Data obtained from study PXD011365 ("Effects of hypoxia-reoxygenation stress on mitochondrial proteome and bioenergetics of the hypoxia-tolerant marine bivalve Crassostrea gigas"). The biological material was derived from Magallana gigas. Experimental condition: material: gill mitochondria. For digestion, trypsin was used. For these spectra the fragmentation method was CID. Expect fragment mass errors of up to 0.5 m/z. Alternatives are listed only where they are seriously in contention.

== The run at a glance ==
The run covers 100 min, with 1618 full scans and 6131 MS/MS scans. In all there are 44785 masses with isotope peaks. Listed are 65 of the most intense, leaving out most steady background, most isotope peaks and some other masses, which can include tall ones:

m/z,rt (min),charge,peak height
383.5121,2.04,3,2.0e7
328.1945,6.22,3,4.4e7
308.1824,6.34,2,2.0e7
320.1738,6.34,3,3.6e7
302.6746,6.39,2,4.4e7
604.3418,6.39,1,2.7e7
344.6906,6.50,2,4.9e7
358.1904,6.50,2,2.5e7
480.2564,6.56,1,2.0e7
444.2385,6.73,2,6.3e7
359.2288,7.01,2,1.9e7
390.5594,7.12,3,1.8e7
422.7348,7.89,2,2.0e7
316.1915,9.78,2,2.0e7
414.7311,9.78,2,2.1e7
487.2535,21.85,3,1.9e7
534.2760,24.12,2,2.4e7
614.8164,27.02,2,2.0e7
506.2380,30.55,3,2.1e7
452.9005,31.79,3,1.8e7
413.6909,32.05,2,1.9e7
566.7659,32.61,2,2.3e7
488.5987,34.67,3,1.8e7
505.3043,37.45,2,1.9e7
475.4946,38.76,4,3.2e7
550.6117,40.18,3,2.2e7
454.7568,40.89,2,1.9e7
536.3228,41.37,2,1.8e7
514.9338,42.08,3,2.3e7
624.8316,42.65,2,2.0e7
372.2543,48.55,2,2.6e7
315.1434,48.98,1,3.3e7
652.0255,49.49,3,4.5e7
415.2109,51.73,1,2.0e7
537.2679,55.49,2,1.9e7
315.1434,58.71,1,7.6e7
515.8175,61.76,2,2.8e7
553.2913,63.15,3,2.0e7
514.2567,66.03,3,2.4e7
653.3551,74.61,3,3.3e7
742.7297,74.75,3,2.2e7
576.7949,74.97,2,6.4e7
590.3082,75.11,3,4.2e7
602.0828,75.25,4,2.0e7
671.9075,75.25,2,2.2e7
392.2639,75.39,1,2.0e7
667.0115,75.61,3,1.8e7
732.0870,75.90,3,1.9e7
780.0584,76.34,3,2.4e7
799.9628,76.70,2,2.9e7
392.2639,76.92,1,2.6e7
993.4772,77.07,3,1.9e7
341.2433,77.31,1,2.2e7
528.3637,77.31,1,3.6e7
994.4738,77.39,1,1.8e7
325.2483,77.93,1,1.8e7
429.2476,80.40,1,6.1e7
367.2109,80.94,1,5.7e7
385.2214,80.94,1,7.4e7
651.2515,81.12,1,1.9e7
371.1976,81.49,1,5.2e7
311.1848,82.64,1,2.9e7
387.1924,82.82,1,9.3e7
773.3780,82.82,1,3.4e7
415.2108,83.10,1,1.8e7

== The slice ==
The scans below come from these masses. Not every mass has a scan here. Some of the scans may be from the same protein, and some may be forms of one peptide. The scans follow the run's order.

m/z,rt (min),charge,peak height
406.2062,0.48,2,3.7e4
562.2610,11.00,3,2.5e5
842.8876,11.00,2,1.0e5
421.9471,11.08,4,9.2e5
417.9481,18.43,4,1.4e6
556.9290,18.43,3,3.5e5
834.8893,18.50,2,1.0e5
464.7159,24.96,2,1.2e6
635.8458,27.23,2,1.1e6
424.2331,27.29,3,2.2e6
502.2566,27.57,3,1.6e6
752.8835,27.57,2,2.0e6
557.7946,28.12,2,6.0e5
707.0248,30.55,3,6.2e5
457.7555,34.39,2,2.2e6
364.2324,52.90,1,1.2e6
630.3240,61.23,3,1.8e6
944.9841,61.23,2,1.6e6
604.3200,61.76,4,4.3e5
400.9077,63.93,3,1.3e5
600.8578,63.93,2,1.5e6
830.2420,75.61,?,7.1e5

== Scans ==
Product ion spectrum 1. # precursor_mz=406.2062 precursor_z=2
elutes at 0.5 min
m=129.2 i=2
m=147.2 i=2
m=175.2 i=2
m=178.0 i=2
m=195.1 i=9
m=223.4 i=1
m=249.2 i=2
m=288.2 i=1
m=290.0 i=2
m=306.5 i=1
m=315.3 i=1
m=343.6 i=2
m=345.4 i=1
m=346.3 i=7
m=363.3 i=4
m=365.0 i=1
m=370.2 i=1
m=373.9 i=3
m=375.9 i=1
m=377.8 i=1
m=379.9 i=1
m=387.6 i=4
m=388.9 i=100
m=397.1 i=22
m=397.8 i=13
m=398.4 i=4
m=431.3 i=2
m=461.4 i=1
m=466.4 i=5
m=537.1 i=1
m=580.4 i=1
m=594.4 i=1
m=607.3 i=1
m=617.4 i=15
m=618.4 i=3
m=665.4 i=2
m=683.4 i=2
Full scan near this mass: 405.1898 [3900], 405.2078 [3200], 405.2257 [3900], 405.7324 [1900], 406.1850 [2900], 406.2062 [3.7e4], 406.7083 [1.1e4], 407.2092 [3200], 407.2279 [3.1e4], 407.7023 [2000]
Best hit: GHGVDAQK
Match confidence: 99%
Ion assignments: precursor-H2O++ at 397.1; y6 at 617.4; b2 at 195.1; y3 at 346.3; b5 at 466.4; y6 13C at 618.4; b7 at 665.4; y1 at 147.2

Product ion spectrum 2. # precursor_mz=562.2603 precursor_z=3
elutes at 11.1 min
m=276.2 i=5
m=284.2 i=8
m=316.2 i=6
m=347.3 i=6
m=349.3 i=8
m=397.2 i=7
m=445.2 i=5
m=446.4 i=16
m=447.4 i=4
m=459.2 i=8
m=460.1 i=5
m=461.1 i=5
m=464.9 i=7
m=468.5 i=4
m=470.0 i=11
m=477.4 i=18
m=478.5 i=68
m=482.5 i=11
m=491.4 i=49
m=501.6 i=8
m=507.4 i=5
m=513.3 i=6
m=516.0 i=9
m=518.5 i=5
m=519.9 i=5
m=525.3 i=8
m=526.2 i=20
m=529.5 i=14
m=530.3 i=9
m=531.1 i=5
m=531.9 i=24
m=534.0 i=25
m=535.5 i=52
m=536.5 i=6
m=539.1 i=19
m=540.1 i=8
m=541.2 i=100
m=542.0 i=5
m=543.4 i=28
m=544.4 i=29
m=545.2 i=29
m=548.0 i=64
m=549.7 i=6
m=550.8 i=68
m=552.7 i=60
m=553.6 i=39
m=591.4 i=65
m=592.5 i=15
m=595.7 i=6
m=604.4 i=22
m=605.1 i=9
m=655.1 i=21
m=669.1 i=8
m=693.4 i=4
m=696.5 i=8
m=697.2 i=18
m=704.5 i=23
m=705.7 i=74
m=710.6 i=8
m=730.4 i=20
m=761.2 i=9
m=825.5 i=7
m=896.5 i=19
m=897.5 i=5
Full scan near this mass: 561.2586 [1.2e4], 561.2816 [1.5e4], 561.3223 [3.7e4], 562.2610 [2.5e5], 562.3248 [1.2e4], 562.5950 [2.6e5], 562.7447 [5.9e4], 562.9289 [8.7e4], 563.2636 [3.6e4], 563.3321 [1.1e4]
Best hit: M[Oxidation]QTTHDNHLIESSR
Match confidence: 99%
Ion assignments: y12++ at 705.7; y8++ at 478.5; y5 at 591.4; b9++ at 548.0; b8++ at 491.4; y6 at 704.5; y10++ or b10++ at 604.4; y11++ at 655.1; b6 at 730.4; y5 13C at 592.5; b8-H2O++ at 482.5; b11++ at 669.1; y3 at 349.3; b2 at 276.2

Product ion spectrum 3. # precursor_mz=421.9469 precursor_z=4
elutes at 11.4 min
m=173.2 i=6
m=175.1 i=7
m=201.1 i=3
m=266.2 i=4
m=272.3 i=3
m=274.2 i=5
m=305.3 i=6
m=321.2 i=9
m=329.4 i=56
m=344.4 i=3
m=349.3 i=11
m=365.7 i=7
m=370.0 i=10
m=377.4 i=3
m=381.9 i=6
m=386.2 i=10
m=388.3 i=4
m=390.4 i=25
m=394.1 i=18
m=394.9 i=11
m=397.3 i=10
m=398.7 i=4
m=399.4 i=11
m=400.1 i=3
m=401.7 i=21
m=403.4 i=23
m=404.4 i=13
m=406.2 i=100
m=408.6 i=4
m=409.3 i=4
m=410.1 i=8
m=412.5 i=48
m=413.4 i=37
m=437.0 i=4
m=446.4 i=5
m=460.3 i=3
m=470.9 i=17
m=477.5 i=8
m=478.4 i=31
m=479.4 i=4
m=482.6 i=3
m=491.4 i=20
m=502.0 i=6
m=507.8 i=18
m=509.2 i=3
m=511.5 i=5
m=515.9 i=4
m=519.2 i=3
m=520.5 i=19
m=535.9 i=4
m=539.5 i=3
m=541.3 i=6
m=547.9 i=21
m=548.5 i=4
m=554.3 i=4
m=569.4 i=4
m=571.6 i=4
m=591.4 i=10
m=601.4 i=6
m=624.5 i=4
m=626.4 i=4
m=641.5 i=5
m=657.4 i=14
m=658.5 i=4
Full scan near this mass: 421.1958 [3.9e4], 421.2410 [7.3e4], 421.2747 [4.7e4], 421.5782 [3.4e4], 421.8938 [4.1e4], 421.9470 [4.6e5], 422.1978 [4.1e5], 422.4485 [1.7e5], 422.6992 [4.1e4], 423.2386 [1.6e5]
The same neutral mass as scan 2, in a different charge state and at about the same time. Recurring here: scan 2's b8++, b9++, y3 and y5.
Best hit: M[Oxidation]QTTHDNHLIESSR
Match confidence: 99%
Ion assignments: y7-H2O++ at 412.5; y4 or b4 at 478.4; y10+++ or b10+++ at 403.4; b9++ at 547.9; b8++ at 491.4; y12+++ at 470.9; y3 at 349.3; y5 at 591.4; b3 at 377.4

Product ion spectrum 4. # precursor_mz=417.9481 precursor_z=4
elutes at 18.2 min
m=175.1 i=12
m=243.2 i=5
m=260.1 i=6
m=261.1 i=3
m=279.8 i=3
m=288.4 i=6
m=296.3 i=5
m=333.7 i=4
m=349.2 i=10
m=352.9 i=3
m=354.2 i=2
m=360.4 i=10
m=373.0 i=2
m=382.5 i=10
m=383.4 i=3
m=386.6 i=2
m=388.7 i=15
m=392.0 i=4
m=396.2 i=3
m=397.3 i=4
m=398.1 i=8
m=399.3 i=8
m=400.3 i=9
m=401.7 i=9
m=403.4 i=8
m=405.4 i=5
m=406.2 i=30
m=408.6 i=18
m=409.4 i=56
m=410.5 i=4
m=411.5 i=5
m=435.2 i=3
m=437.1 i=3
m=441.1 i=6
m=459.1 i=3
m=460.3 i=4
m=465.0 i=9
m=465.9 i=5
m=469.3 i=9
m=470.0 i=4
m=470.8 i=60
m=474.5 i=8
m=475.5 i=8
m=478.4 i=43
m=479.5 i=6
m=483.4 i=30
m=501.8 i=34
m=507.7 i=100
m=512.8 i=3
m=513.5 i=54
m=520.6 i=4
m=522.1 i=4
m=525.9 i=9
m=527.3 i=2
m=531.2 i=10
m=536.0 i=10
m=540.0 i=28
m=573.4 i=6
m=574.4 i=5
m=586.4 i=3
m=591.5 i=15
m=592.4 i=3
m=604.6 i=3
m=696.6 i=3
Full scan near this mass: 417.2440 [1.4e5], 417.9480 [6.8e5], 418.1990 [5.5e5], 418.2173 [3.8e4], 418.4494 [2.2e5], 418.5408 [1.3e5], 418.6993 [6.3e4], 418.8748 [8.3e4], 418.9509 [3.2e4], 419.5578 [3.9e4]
Against scan 3, the neutral mass is about 16.00 Da lighter. Shared peaks include scan 3's y3, y5 and y12+++. Moved by the same mass, divided by the ion's charge: that scan's b8++ to 483.4, b9++ to 540.0.
Best hit: MQTTHDNHLIESSR
Match confidence: 99%
Ion assignments: y12+++ at 470.8; y13+++ at 513.5; y4 or y8++ at 478.4; b8++ at 483.4; b9++ at 540.0; y5 at 591.5; y1 at 175.1; b9+++ at 360.4; y3 at 349.2; y9++ at 536.0; b10+++ at 398.1; b8-H2O++ at 474.5; b2 at 260.1; y4-H2O at 460.3; y5 13C at 592.4

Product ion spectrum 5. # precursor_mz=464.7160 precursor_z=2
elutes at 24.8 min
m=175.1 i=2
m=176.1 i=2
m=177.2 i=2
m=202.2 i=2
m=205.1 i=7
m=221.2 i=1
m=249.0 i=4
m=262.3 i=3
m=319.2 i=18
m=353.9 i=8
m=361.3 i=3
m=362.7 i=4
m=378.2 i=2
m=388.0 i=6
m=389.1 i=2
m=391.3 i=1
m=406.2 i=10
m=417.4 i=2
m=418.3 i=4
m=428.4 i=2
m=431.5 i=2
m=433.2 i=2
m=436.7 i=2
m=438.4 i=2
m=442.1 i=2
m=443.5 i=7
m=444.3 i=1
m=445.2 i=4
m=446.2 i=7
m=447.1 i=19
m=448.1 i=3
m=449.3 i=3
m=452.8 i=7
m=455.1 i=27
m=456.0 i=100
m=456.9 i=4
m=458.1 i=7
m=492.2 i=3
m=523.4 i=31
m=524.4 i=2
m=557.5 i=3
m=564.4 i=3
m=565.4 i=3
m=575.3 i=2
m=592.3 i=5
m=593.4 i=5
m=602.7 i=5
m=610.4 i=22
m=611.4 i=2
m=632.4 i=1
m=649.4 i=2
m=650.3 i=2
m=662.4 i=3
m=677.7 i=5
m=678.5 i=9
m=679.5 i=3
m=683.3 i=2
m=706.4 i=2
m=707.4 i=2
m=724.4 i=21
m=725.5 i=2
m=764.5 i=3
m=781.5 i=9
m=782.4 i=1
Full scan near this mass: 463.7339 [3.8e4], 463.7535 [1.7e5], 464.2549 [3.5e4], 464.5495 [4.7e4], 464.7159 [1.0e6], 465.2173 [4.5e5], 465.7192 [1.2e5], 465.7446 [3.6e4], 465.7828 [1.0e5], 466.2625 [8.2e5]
Best hit: FGNSGFGSR
Match confidence: 99%
Ion assignments: precursor-H2O++ at 456.0; y5 at 523.4; y6 or b6 at 610.4; y7 at 724.4; y3 or b3 at 319.2; b4 at 406.2; y8 at 781.5; y7-H2O++ at 353.9; b2 at 205.1; b5-NH3 at 446.2; y7++ at 362.7; b5-H2O at 445.2; y2 at 262.3; y4-NH3 at 449.3; y1 at 175.1; a2 at 177.2; y5 13C at 524.4; y7 13C at 725.5; y8 13C at 782.4

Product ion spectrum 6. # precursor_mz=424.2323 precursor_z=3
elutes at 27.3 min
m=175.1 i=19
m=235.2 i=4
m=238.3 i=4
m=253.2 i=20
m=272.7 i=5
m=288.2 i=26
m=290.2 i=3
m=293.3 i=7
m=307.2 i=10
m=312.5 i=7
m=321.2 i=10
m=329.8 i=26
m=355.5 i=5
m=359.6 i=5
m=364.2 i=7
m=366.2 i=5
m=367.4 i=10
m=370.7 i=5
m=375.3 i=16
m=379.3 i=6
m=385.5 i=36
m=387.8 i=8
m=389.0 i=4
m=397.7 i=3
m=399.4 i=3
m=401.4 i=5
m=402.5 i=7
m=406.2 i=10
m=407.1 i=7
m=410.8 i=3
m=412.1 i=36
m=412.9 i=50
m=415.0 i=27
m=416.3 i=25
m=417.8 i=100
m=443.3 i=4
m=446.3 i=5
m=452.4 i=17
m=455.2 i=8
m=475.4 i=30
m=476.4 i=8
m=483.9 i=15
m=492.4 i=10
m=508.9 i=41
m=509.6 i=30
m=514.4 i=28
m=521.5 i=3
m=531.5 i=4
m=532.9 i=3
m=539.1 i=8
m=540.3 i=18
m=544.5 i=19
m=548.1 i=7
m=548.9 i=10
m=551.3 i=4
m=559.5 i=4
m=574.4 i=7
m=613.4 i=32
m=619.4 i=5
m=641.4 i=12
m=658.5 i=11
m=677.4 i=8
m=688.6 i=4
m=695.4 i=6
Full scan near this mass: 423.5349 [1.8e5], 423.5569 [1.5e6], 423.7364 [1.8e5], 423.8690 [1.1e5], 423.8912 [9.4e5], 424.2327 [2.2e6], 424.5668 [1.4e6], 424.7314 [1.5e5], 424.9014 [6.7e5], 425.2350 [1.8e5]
Best hit: RLEDVNQQLR
Match confidence: 99%
Ion assignments: b5 at 613.4; b4 at 514.4; y5++ at 329.8; y2 at 288.2; y3 at 416.3; y4 at 544.5; y1 at 175.1; y5-NH3 at 641.4; y5 at 658.5; b9++ or y9-H2O++ at 548.9; b8++ or y8-H2O++ at 492.4; b5++ at 307.2; y6++ at 379.3

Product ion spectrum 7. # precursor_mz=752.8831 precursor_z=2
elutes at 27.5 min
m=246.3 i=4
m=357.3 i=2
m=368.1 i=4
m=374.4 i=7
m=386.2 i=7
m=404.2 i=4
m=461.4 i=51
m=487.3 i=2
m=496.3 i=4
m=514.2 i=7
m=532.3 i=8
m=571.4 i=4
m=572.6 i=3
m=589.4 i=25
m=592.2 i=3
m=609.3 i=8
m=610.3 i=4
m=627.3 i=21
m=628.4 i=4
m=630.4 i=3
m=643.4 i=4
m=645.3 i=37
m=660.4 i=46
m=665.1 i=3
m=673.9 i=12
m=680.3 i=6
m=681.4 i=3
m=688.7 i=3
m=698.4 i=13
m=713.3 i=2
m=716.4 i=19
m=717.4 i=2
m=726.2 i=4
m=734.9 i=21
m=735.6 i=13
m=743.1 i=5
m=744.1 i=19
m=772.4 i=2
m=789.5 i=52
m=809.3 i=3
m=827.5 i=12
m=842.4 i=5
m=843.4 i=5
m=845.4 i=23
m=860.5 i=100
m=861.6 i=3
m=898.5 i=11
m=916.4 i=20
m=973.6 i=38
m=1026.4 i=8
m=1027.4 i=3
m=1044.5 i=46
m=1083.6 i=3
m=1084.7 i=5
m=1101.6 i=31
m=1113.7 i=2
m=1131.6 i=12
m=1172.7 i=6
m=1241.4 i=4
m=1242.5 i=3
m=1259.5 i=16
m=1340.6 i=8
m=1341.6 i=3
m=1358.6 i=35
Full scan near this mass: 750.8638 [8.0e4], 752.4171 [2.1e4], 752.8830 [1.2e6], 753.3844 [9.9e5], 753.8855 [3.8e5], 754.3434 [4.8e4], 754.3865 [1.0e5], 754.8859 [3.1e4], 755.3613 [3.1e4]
Best hit: SASSAQIAEAQSQVK
Match confidence: 99%
Ion assignments: y8 at 860.5; y7 at 789.5; y4 at 461.4; y6 at 660.4; b11 at 1044.5; y9 at 973.6; b7 at 645.3; b14 at 1358.6; y10 at 1101.6; y5 at 589.4; b9 at 845.4; b7-H2O at 627.3; b10 at 916.4; b8 at 716.4; precursor-H2O++ at 744.1; b13 at 1259.5; b8-H2O at 698.4; y13++ at 673.9; b12 at 1131.6; b9-H2O at 827.5; b10-H2O at 898.5; b6 at 532.3; b11-H2O at 1026.4; b14-H2O at 1340.6; y3 at 374.4; b5-H2O at 386.2; b6-H2O at 514.2; y11 at 1172.7; y8-NH3 at 843.4; y8-H2O at 842.4; y5-H2O at 571.4; b5 at 404.2; y6-NH3 at 643.4; y8 13C at 861.6; y12++ at 630.4; b11-H2O 13C at 1027.4; y10-H2O at 1083.6; y7-NH3 at 772.4; b8 13C at 717.4; b12-H2O at 1113.7; y9++ at 487.3

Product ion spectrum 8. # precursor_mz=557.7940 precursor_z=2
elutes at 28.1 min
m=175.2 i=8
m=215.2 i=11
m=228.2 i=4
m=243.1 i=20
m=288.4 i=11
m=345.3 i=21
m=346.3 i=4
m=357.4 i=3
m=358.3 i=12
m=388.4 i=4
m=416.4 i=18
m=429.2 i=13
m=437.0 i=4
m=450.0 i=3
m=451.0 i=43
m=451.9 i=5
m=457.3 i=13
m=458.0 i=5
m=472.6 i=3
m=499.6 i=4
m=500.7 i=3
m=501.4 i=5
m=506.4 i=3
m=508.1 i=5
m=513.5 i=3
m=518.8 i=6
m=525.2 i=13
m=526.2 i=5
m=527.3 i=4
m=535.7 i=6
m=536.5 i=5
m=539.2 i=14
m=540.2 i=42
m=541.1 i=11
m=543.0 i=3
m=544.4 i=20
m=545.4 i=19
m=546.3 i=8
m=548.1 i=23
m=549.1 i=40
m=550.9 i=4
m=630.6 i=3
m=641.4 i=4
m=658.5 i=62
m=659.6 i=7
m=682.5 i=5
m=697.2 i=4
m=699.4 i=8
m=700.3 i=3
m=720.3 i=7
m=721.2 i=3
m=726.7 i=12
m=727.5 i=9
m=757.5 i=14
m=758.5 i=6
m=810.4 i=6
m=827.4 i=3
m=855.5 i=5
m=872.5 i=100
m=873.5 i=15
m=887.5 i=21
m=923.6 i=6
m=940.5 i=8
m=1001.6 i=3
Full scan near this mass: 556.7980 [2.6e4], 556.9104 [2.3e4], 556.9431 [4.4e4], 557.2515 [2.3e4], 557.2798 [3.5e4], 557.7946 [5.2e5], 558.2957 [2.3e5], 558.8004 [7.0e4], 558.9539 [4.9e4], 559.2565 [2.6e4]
Relative to scan 6, this peptide measures about 156.10 Da lighter. Recurring here: scan 6's y1, y2, y3, y4 and y5. Moved by the same mass: scan 6's b4 to 358.3 (b3 here), b5 to 457.3 (b4 here).
Best hit: LEDVNQQLR
Match confidence: 99%
Ion assignments: y7 at 872.5; y5 at 658.5; precursor-H2O++ at 549.1; b2 at 243.1; y4 at 544.4; y3 at 416.4; y7 13C at 873.5; y6 at 757.5; b4 at 457.3; b3 at 358.3; y2 at 288.4; a2 at 215.2; y1 at 175.2; b6 at 699.4; b8 at 940.5; y5 13C at 659.6; b8-NH3 at 923.6; y6 13C at 758.5; b7-NH3 at 810.4; y8++ at 501.4; y7-NH3 at 855.5; y5-NH3 at 641.4; y7++ at 437.0; y8 at 1001.6; b6 13C at 700.3; b7 at 827.4

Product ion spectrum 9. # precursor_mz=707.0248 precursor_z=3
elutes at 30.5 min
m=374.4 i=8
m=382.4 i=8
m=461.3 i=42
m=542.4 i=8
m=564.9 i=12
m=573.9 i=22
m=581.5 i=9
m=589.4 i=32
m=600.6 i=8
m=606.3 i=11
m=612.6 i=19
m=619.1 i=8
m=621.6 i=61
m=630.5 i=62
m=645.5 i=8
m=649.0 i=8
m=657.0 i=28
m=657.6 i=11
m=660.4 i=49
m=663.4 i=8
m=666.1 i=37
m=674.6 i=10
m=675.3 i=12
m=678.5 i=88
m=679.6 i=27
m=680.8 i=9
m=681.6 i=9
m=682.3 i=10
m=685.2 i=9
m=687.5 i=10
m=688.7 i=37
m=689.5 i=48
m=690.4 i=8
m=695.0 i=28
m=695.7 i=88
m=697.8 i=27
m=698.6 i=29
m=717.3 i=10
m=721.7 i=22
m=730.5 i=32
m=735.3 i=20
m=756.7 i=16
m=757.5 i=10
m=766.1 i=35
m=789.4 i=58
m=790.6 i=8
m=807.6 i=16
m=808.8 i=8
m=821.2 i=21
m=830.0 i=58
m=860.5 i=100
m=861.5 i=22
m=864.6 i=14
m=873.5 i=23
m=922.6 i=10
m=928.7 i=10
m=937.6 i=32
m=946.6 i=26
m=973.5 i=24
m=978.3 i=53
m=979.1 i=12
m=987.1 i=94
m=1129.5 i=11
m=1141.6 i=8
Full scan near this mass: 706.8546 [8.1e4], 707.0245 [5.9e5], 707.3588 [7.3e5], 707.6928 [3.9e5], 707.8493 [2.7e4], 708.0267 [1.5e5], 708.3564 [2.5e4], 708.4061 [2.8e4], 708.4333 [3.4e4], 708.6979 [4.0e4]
Relative to scan 7, the neutral mass is about 614.30 Da heavier. Recurring here: scan 7's y3, y4, y5, y6, y7 and y9.
Best hit: QVGDSKSASSAQIAEAQSQVK
Match confidence: 99%
Ion assignments: y8 or b9 at 860.5; b20++ at 987.1; y12++ or b13++ at 630.5; b13-H2O++ or y12-H2O++ at 621.6; y7 at 789.4; b17++ at 830.0; y6 at 660.4; y4 at 461.3; b14++ at 666.1; b16++ at 766.1; b19++ at 937.6; b15++ at 730.5; y5 at 589.4; b14-H2O++ at 657.0; y19++ at 946.6; y9 at 973.5; b18++ at 873.5; b12++ at 573.9; b18-H2O++ at 864.6; b12-H2O++ at 564.9; y7 13C at 790.6; y3 at 374.4; b4-H2O at 382.4

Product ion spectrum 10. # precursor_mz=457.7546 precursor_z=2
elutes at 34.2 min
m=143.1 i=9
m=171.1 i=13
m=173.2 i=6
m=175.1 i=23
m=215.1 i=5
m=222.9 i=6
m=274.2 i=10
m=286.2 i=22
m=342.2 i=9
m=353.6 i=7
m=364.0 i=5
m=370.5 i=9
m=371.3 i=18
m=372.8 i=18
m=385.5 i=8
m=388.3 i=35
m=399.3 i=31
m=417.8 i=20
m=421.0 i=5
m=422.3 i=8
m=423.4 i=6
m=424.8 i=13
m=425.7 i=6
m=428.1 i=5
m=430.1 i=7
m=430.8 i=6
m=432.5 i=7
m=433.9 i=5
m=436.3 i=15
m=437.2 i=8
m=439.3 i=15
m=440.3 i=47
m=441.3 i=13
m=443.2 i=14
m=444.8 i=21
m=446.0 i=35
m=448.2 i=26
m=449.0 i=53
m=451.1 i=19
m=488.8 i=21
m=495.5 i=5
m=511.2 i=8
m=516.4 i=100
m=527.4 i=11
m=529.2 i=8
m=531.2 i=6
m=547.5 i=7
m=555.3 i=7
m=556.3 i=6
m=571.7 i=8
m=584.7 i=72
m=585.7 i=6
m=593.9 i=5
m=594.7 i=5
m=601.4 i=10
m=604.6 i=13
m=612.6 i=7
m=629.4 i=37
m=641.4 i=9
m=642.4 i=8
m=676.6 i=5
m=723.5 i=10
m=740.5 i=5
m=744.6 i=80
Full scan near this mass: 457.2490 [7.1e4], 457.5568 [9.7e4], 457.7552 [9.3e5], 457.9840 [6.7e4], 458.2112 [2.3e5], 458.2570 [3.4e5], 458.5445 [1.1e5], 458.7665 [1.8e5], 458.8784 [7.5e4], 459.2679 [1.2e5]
Best hit: GLDIQNVR
Match confidence: 99%
Ion assignments: y4 at 516.4; y6 at 744.6; precursor-H2O++ at 449.0; y5 at 629.4; y3 at 388.3; b4 at 399.3; y1 at 175.1; b3 at 286.2; y6++ at 372.8; b2 at 171.1; b5 at 527.4; y2 at 274.2; a2 at 143.1; b6 at 641.4; b7 at 740.5

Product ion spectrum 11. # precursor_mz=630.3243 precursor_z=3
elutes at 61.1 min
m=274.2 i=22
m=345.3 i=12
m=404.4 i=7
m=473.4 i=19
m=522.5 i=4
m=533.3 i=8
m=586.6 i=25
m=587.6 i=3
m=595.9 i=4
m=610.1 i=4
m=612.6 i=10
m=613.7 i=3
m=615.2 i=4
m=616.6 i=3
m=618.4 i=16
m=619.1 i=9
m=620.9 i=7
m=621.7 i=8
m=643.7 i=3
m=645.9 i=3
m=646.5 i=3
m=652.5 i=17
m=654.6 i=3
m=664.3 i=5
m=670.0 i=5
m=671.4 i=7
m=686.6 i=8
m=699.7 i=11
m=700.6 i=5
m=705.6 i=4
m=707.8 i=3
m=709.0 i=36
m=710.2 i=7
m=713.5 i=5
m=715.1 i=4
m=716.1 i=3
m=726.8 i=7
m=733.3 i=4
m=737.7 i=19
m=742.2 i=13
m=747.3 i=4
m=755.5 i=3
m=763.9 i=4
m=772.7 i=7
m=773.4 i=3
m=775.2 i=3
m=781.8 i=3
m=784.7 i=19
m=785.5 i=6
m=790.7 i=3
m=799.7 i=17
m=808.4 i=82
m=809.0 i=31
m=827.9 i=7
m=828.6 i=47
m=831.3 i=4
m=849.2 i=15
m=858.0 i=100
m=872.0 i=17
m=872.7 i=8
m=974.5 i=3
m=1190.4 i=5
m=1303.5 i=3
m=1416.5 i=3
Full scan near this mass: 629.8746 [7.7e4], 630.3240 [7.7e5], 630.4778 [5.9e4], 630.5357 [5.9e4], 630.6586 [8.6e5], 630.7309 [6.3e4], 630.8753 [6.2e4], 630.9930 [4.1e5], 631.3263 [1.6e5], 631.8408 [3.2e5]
Best hit: QVQDSLTDSSELIQAVR
Match confidence: 99%
Ion assignments: b16++ at 858.0; b15++ at 808.4; y7 at 828.6; b13++ at 709.0; y5 at 586.6; y2 at 274.2; y4 at 473.4; b15-H2O++ at 799.7; b12++ at 652.5; b16-H2O++ at 849.2; y3 at 345.3; y6 at 699.7; b6 at 671.4; y6 13C at 700.6; b11++ at 595.9; b10-H2O++ at 522.5; y11++ at 610.1; b14-H2O++ at 763.9; y5 13C at 587.6; b9 at 974.5; b7-NH3 at 755.5

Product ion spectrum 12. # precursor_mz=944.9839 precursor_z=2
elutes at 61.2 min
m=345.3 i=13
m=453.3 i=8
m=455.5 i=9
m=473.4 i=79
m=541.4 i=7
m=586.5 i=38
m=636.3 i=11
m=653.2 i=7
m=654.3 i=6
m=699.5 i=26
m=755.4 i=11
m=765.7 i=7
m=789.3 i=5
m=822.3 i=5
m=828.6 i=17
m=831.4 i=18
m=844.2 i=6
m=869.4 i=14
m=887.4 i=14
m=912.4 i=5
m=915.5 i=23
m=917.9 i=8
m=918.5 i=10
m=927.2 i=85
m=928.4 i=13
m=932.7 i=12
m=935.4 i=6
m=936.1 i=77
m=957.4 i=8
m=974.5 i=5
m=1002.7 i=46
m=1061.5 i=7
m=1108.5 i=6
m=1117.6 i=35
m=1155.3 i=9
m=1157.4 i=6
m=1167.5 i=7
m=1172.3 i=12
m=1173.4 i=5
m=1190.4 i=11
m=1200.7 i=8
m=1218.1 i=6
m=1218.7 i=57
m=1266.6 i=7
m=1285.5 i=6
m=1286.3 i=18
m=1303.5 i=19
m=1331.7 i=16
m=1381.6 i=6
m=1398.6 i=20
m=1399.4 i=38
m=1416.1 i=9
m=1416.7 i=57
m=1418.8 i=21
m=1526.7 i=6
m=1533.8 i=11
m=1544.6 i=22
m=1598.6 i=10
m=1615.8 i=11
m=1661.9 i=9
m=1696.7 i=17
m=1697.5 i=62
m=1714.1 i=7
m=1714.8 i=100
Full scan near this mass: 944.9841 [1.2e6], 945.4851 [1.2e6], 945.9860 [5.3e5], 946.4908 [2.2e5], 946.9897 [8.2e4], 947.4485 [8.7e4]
The same neutral mass as scan 11, at another charge and at about the same time. Recurring here: that scan's b9, y3, y4, y5, y6 and y7.
Best hit: QVQDSLTDSSELIQAVR
Match confidence: 99%
Ion assignments: b16 at 1714.8; y4 at 473.4; precursor-H2O++ at 936.1; b13 at 1416.7; y11 at 1218.7; y9 at 1002.7; y5 at 586.5; y10 at 1117.6; y6 at 699.5; y8 at 915.5; b14 at 1544.6; y13 at 1418.8; b13-H2O at 1398.6; b12 at 1303.5; y15++ at 831.4; y7 at 828.6; y12 at 1331.7; b8-H2O at 869.4; b8 at 887.4; y3 at 345.3; b7-NH3 at 755.4; b15 at 1615.8; y14 at 1533.8; b11 at 1190.4; y15 at 1661.9; b9-NH3 at 957.4; y11-H2O at 1200.7; b4-H2O at 453.3; b6-H2O at 653.2; b10 at 1061.5; b5-NH3 at 541.4; b14-H2O at 1526.7; b12-H2O at 1285.5; b9 at 974.5

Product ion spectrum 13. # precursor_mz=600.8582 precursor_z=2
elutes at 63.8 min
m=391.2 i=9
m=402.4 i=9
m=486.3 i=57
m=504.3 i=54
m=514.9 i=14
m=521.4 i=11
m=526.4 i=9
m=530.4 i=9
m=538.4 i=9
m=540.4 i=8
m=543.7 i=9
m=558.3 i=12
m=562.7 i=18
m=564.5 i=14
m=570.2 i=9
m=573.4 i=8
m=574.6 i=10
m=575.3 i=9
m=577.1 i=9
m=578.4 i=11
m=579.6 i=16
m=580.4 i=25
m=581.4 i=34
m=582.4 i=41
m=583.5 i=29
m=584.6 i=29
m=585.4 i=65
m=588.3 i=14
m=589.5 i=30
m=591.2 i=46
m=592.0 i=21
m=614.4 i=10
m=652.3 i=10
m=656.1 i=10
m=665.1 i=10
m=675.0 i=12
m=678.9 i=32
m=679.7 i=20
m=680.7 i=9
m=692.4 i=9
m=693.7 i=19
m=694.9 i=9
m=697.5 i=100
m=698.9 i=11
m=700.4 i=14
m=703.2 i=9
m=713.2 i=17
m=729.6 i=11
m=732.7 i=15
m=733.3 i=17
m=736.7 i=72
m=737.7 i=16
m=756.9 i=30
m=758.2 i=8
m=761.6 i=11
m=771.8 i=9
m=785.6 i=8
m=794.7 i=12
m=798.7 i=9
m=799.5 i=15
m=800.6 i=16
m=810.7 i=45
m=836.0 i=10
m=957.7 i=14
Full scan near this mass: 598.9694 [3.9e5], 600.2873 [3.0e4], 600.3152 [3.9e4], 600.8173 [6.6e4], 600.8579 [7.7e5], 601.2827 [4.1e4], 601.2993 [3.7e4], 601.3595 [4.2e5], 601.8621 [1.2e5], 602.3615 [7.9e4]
Best hit: TAAFLVPVLNR
Match confidence: 99%
Ion assignments: y6 at 697.5; b6-H2O at 585.4; b5-H2O at 486.3; b5 at 504.3; y7 at 810.7; b8 at 799.5; b7 at 700.4; y8 at 957.7; b4 at 391.2; y3 at 402.4

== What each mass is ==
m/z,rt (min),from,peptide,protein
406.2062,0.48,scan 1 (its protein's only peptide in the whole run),GHGVDAQK,Putative ferric-chelate reductase 1 (K1QTJ9) (rests on one peptide)
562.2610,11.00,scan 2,M[Oxidation]QTTHDNHLIESSR,Ribosome-binding protein 1 (K1PHS4)
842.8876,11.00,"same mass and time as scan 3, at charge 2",M[Oxidation]QTTHDNHLIESSR,Ribosome-binding protein 1 (K1PHS4)
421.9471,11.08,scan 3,M[Oxidation]QTTHDNHLIESSR,Ribosome-binding protein 1 (K1PHS4)
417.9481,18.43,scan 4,MQTTHDNHLIESSR,Ribosome-binding protein 1 (K1PHS4)
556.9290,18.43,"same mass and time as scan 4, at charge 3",MQTTHDNHLIESSR,Ribosome-binding protein 1 (K1PHS4)
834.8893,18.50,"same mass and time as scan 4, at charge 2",MQTTHDNHLIESSR,Ribosome-binding protein 1 (K1PHS4)
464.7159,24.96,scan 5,FGNSGFGSR,RNA helicase (A0A8W8MU34)
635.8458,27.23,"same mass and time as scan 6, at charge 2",RLEDVNQQLR,Ribosome-binding protein 1 (K1PHS4)
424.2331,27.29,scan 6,RLEDVNQQLR,Ribosome-binding protein 1 (K1PHS4)
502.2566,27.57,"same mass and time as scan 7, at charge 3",SASSAQIAEAQSQVK,Ribosome-binding protein 1 (K1PHS4)
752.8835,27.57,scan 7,SASSAQIAEAQSQVK,Ribosome-binding protein 1 (K1PHS4)
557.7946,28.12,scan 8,LEDVNQQLR,Ribosome-binding protein 1 (K1PHS4)
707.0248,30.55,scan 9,QVGDSKSASSAQIAEAQSQVK,Ribosome-binding protein 1 (K1PHS4)
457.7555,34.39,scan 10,GLDIQNVR,RNA helicase (A0A8W8MU34)
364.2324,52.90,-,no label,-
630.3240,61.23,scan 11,QVQDSLTDSSELIQAVR,Ribosome-binding protein 1 (K1PHS4)
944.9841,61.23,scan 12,QVQDSLTDSSELIQAVR,Ribosome-binding protein 1 (K1PHS4)
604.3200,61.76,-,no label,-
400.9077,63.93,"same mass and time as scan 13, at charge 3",TAAFLVPVLNR,RNA helicase (A0A8W8MU34)
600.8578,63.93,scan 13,TAAFLVPVLNR,RNA helicase (A0A8W8MU34)
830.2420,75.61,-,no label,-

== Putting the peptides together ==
- Scans 2, 3, 4, 6, 7, 8, 9, 11 and 12: 6 peptides of Ribosome-binding protein 1 (CGI_10004563, K1PHS4, Magallana gigas). These scans cover residues 206-222, 330-343, 446-455 and 767-787 of its 1058 residues.
- Scans 5, 10 and 13: 3 peptides of RNA helicase (A0A8W8MU34, Magallana gigas). These scans cover residues 361-371, 634-641 and 722-730 of its 793 residues.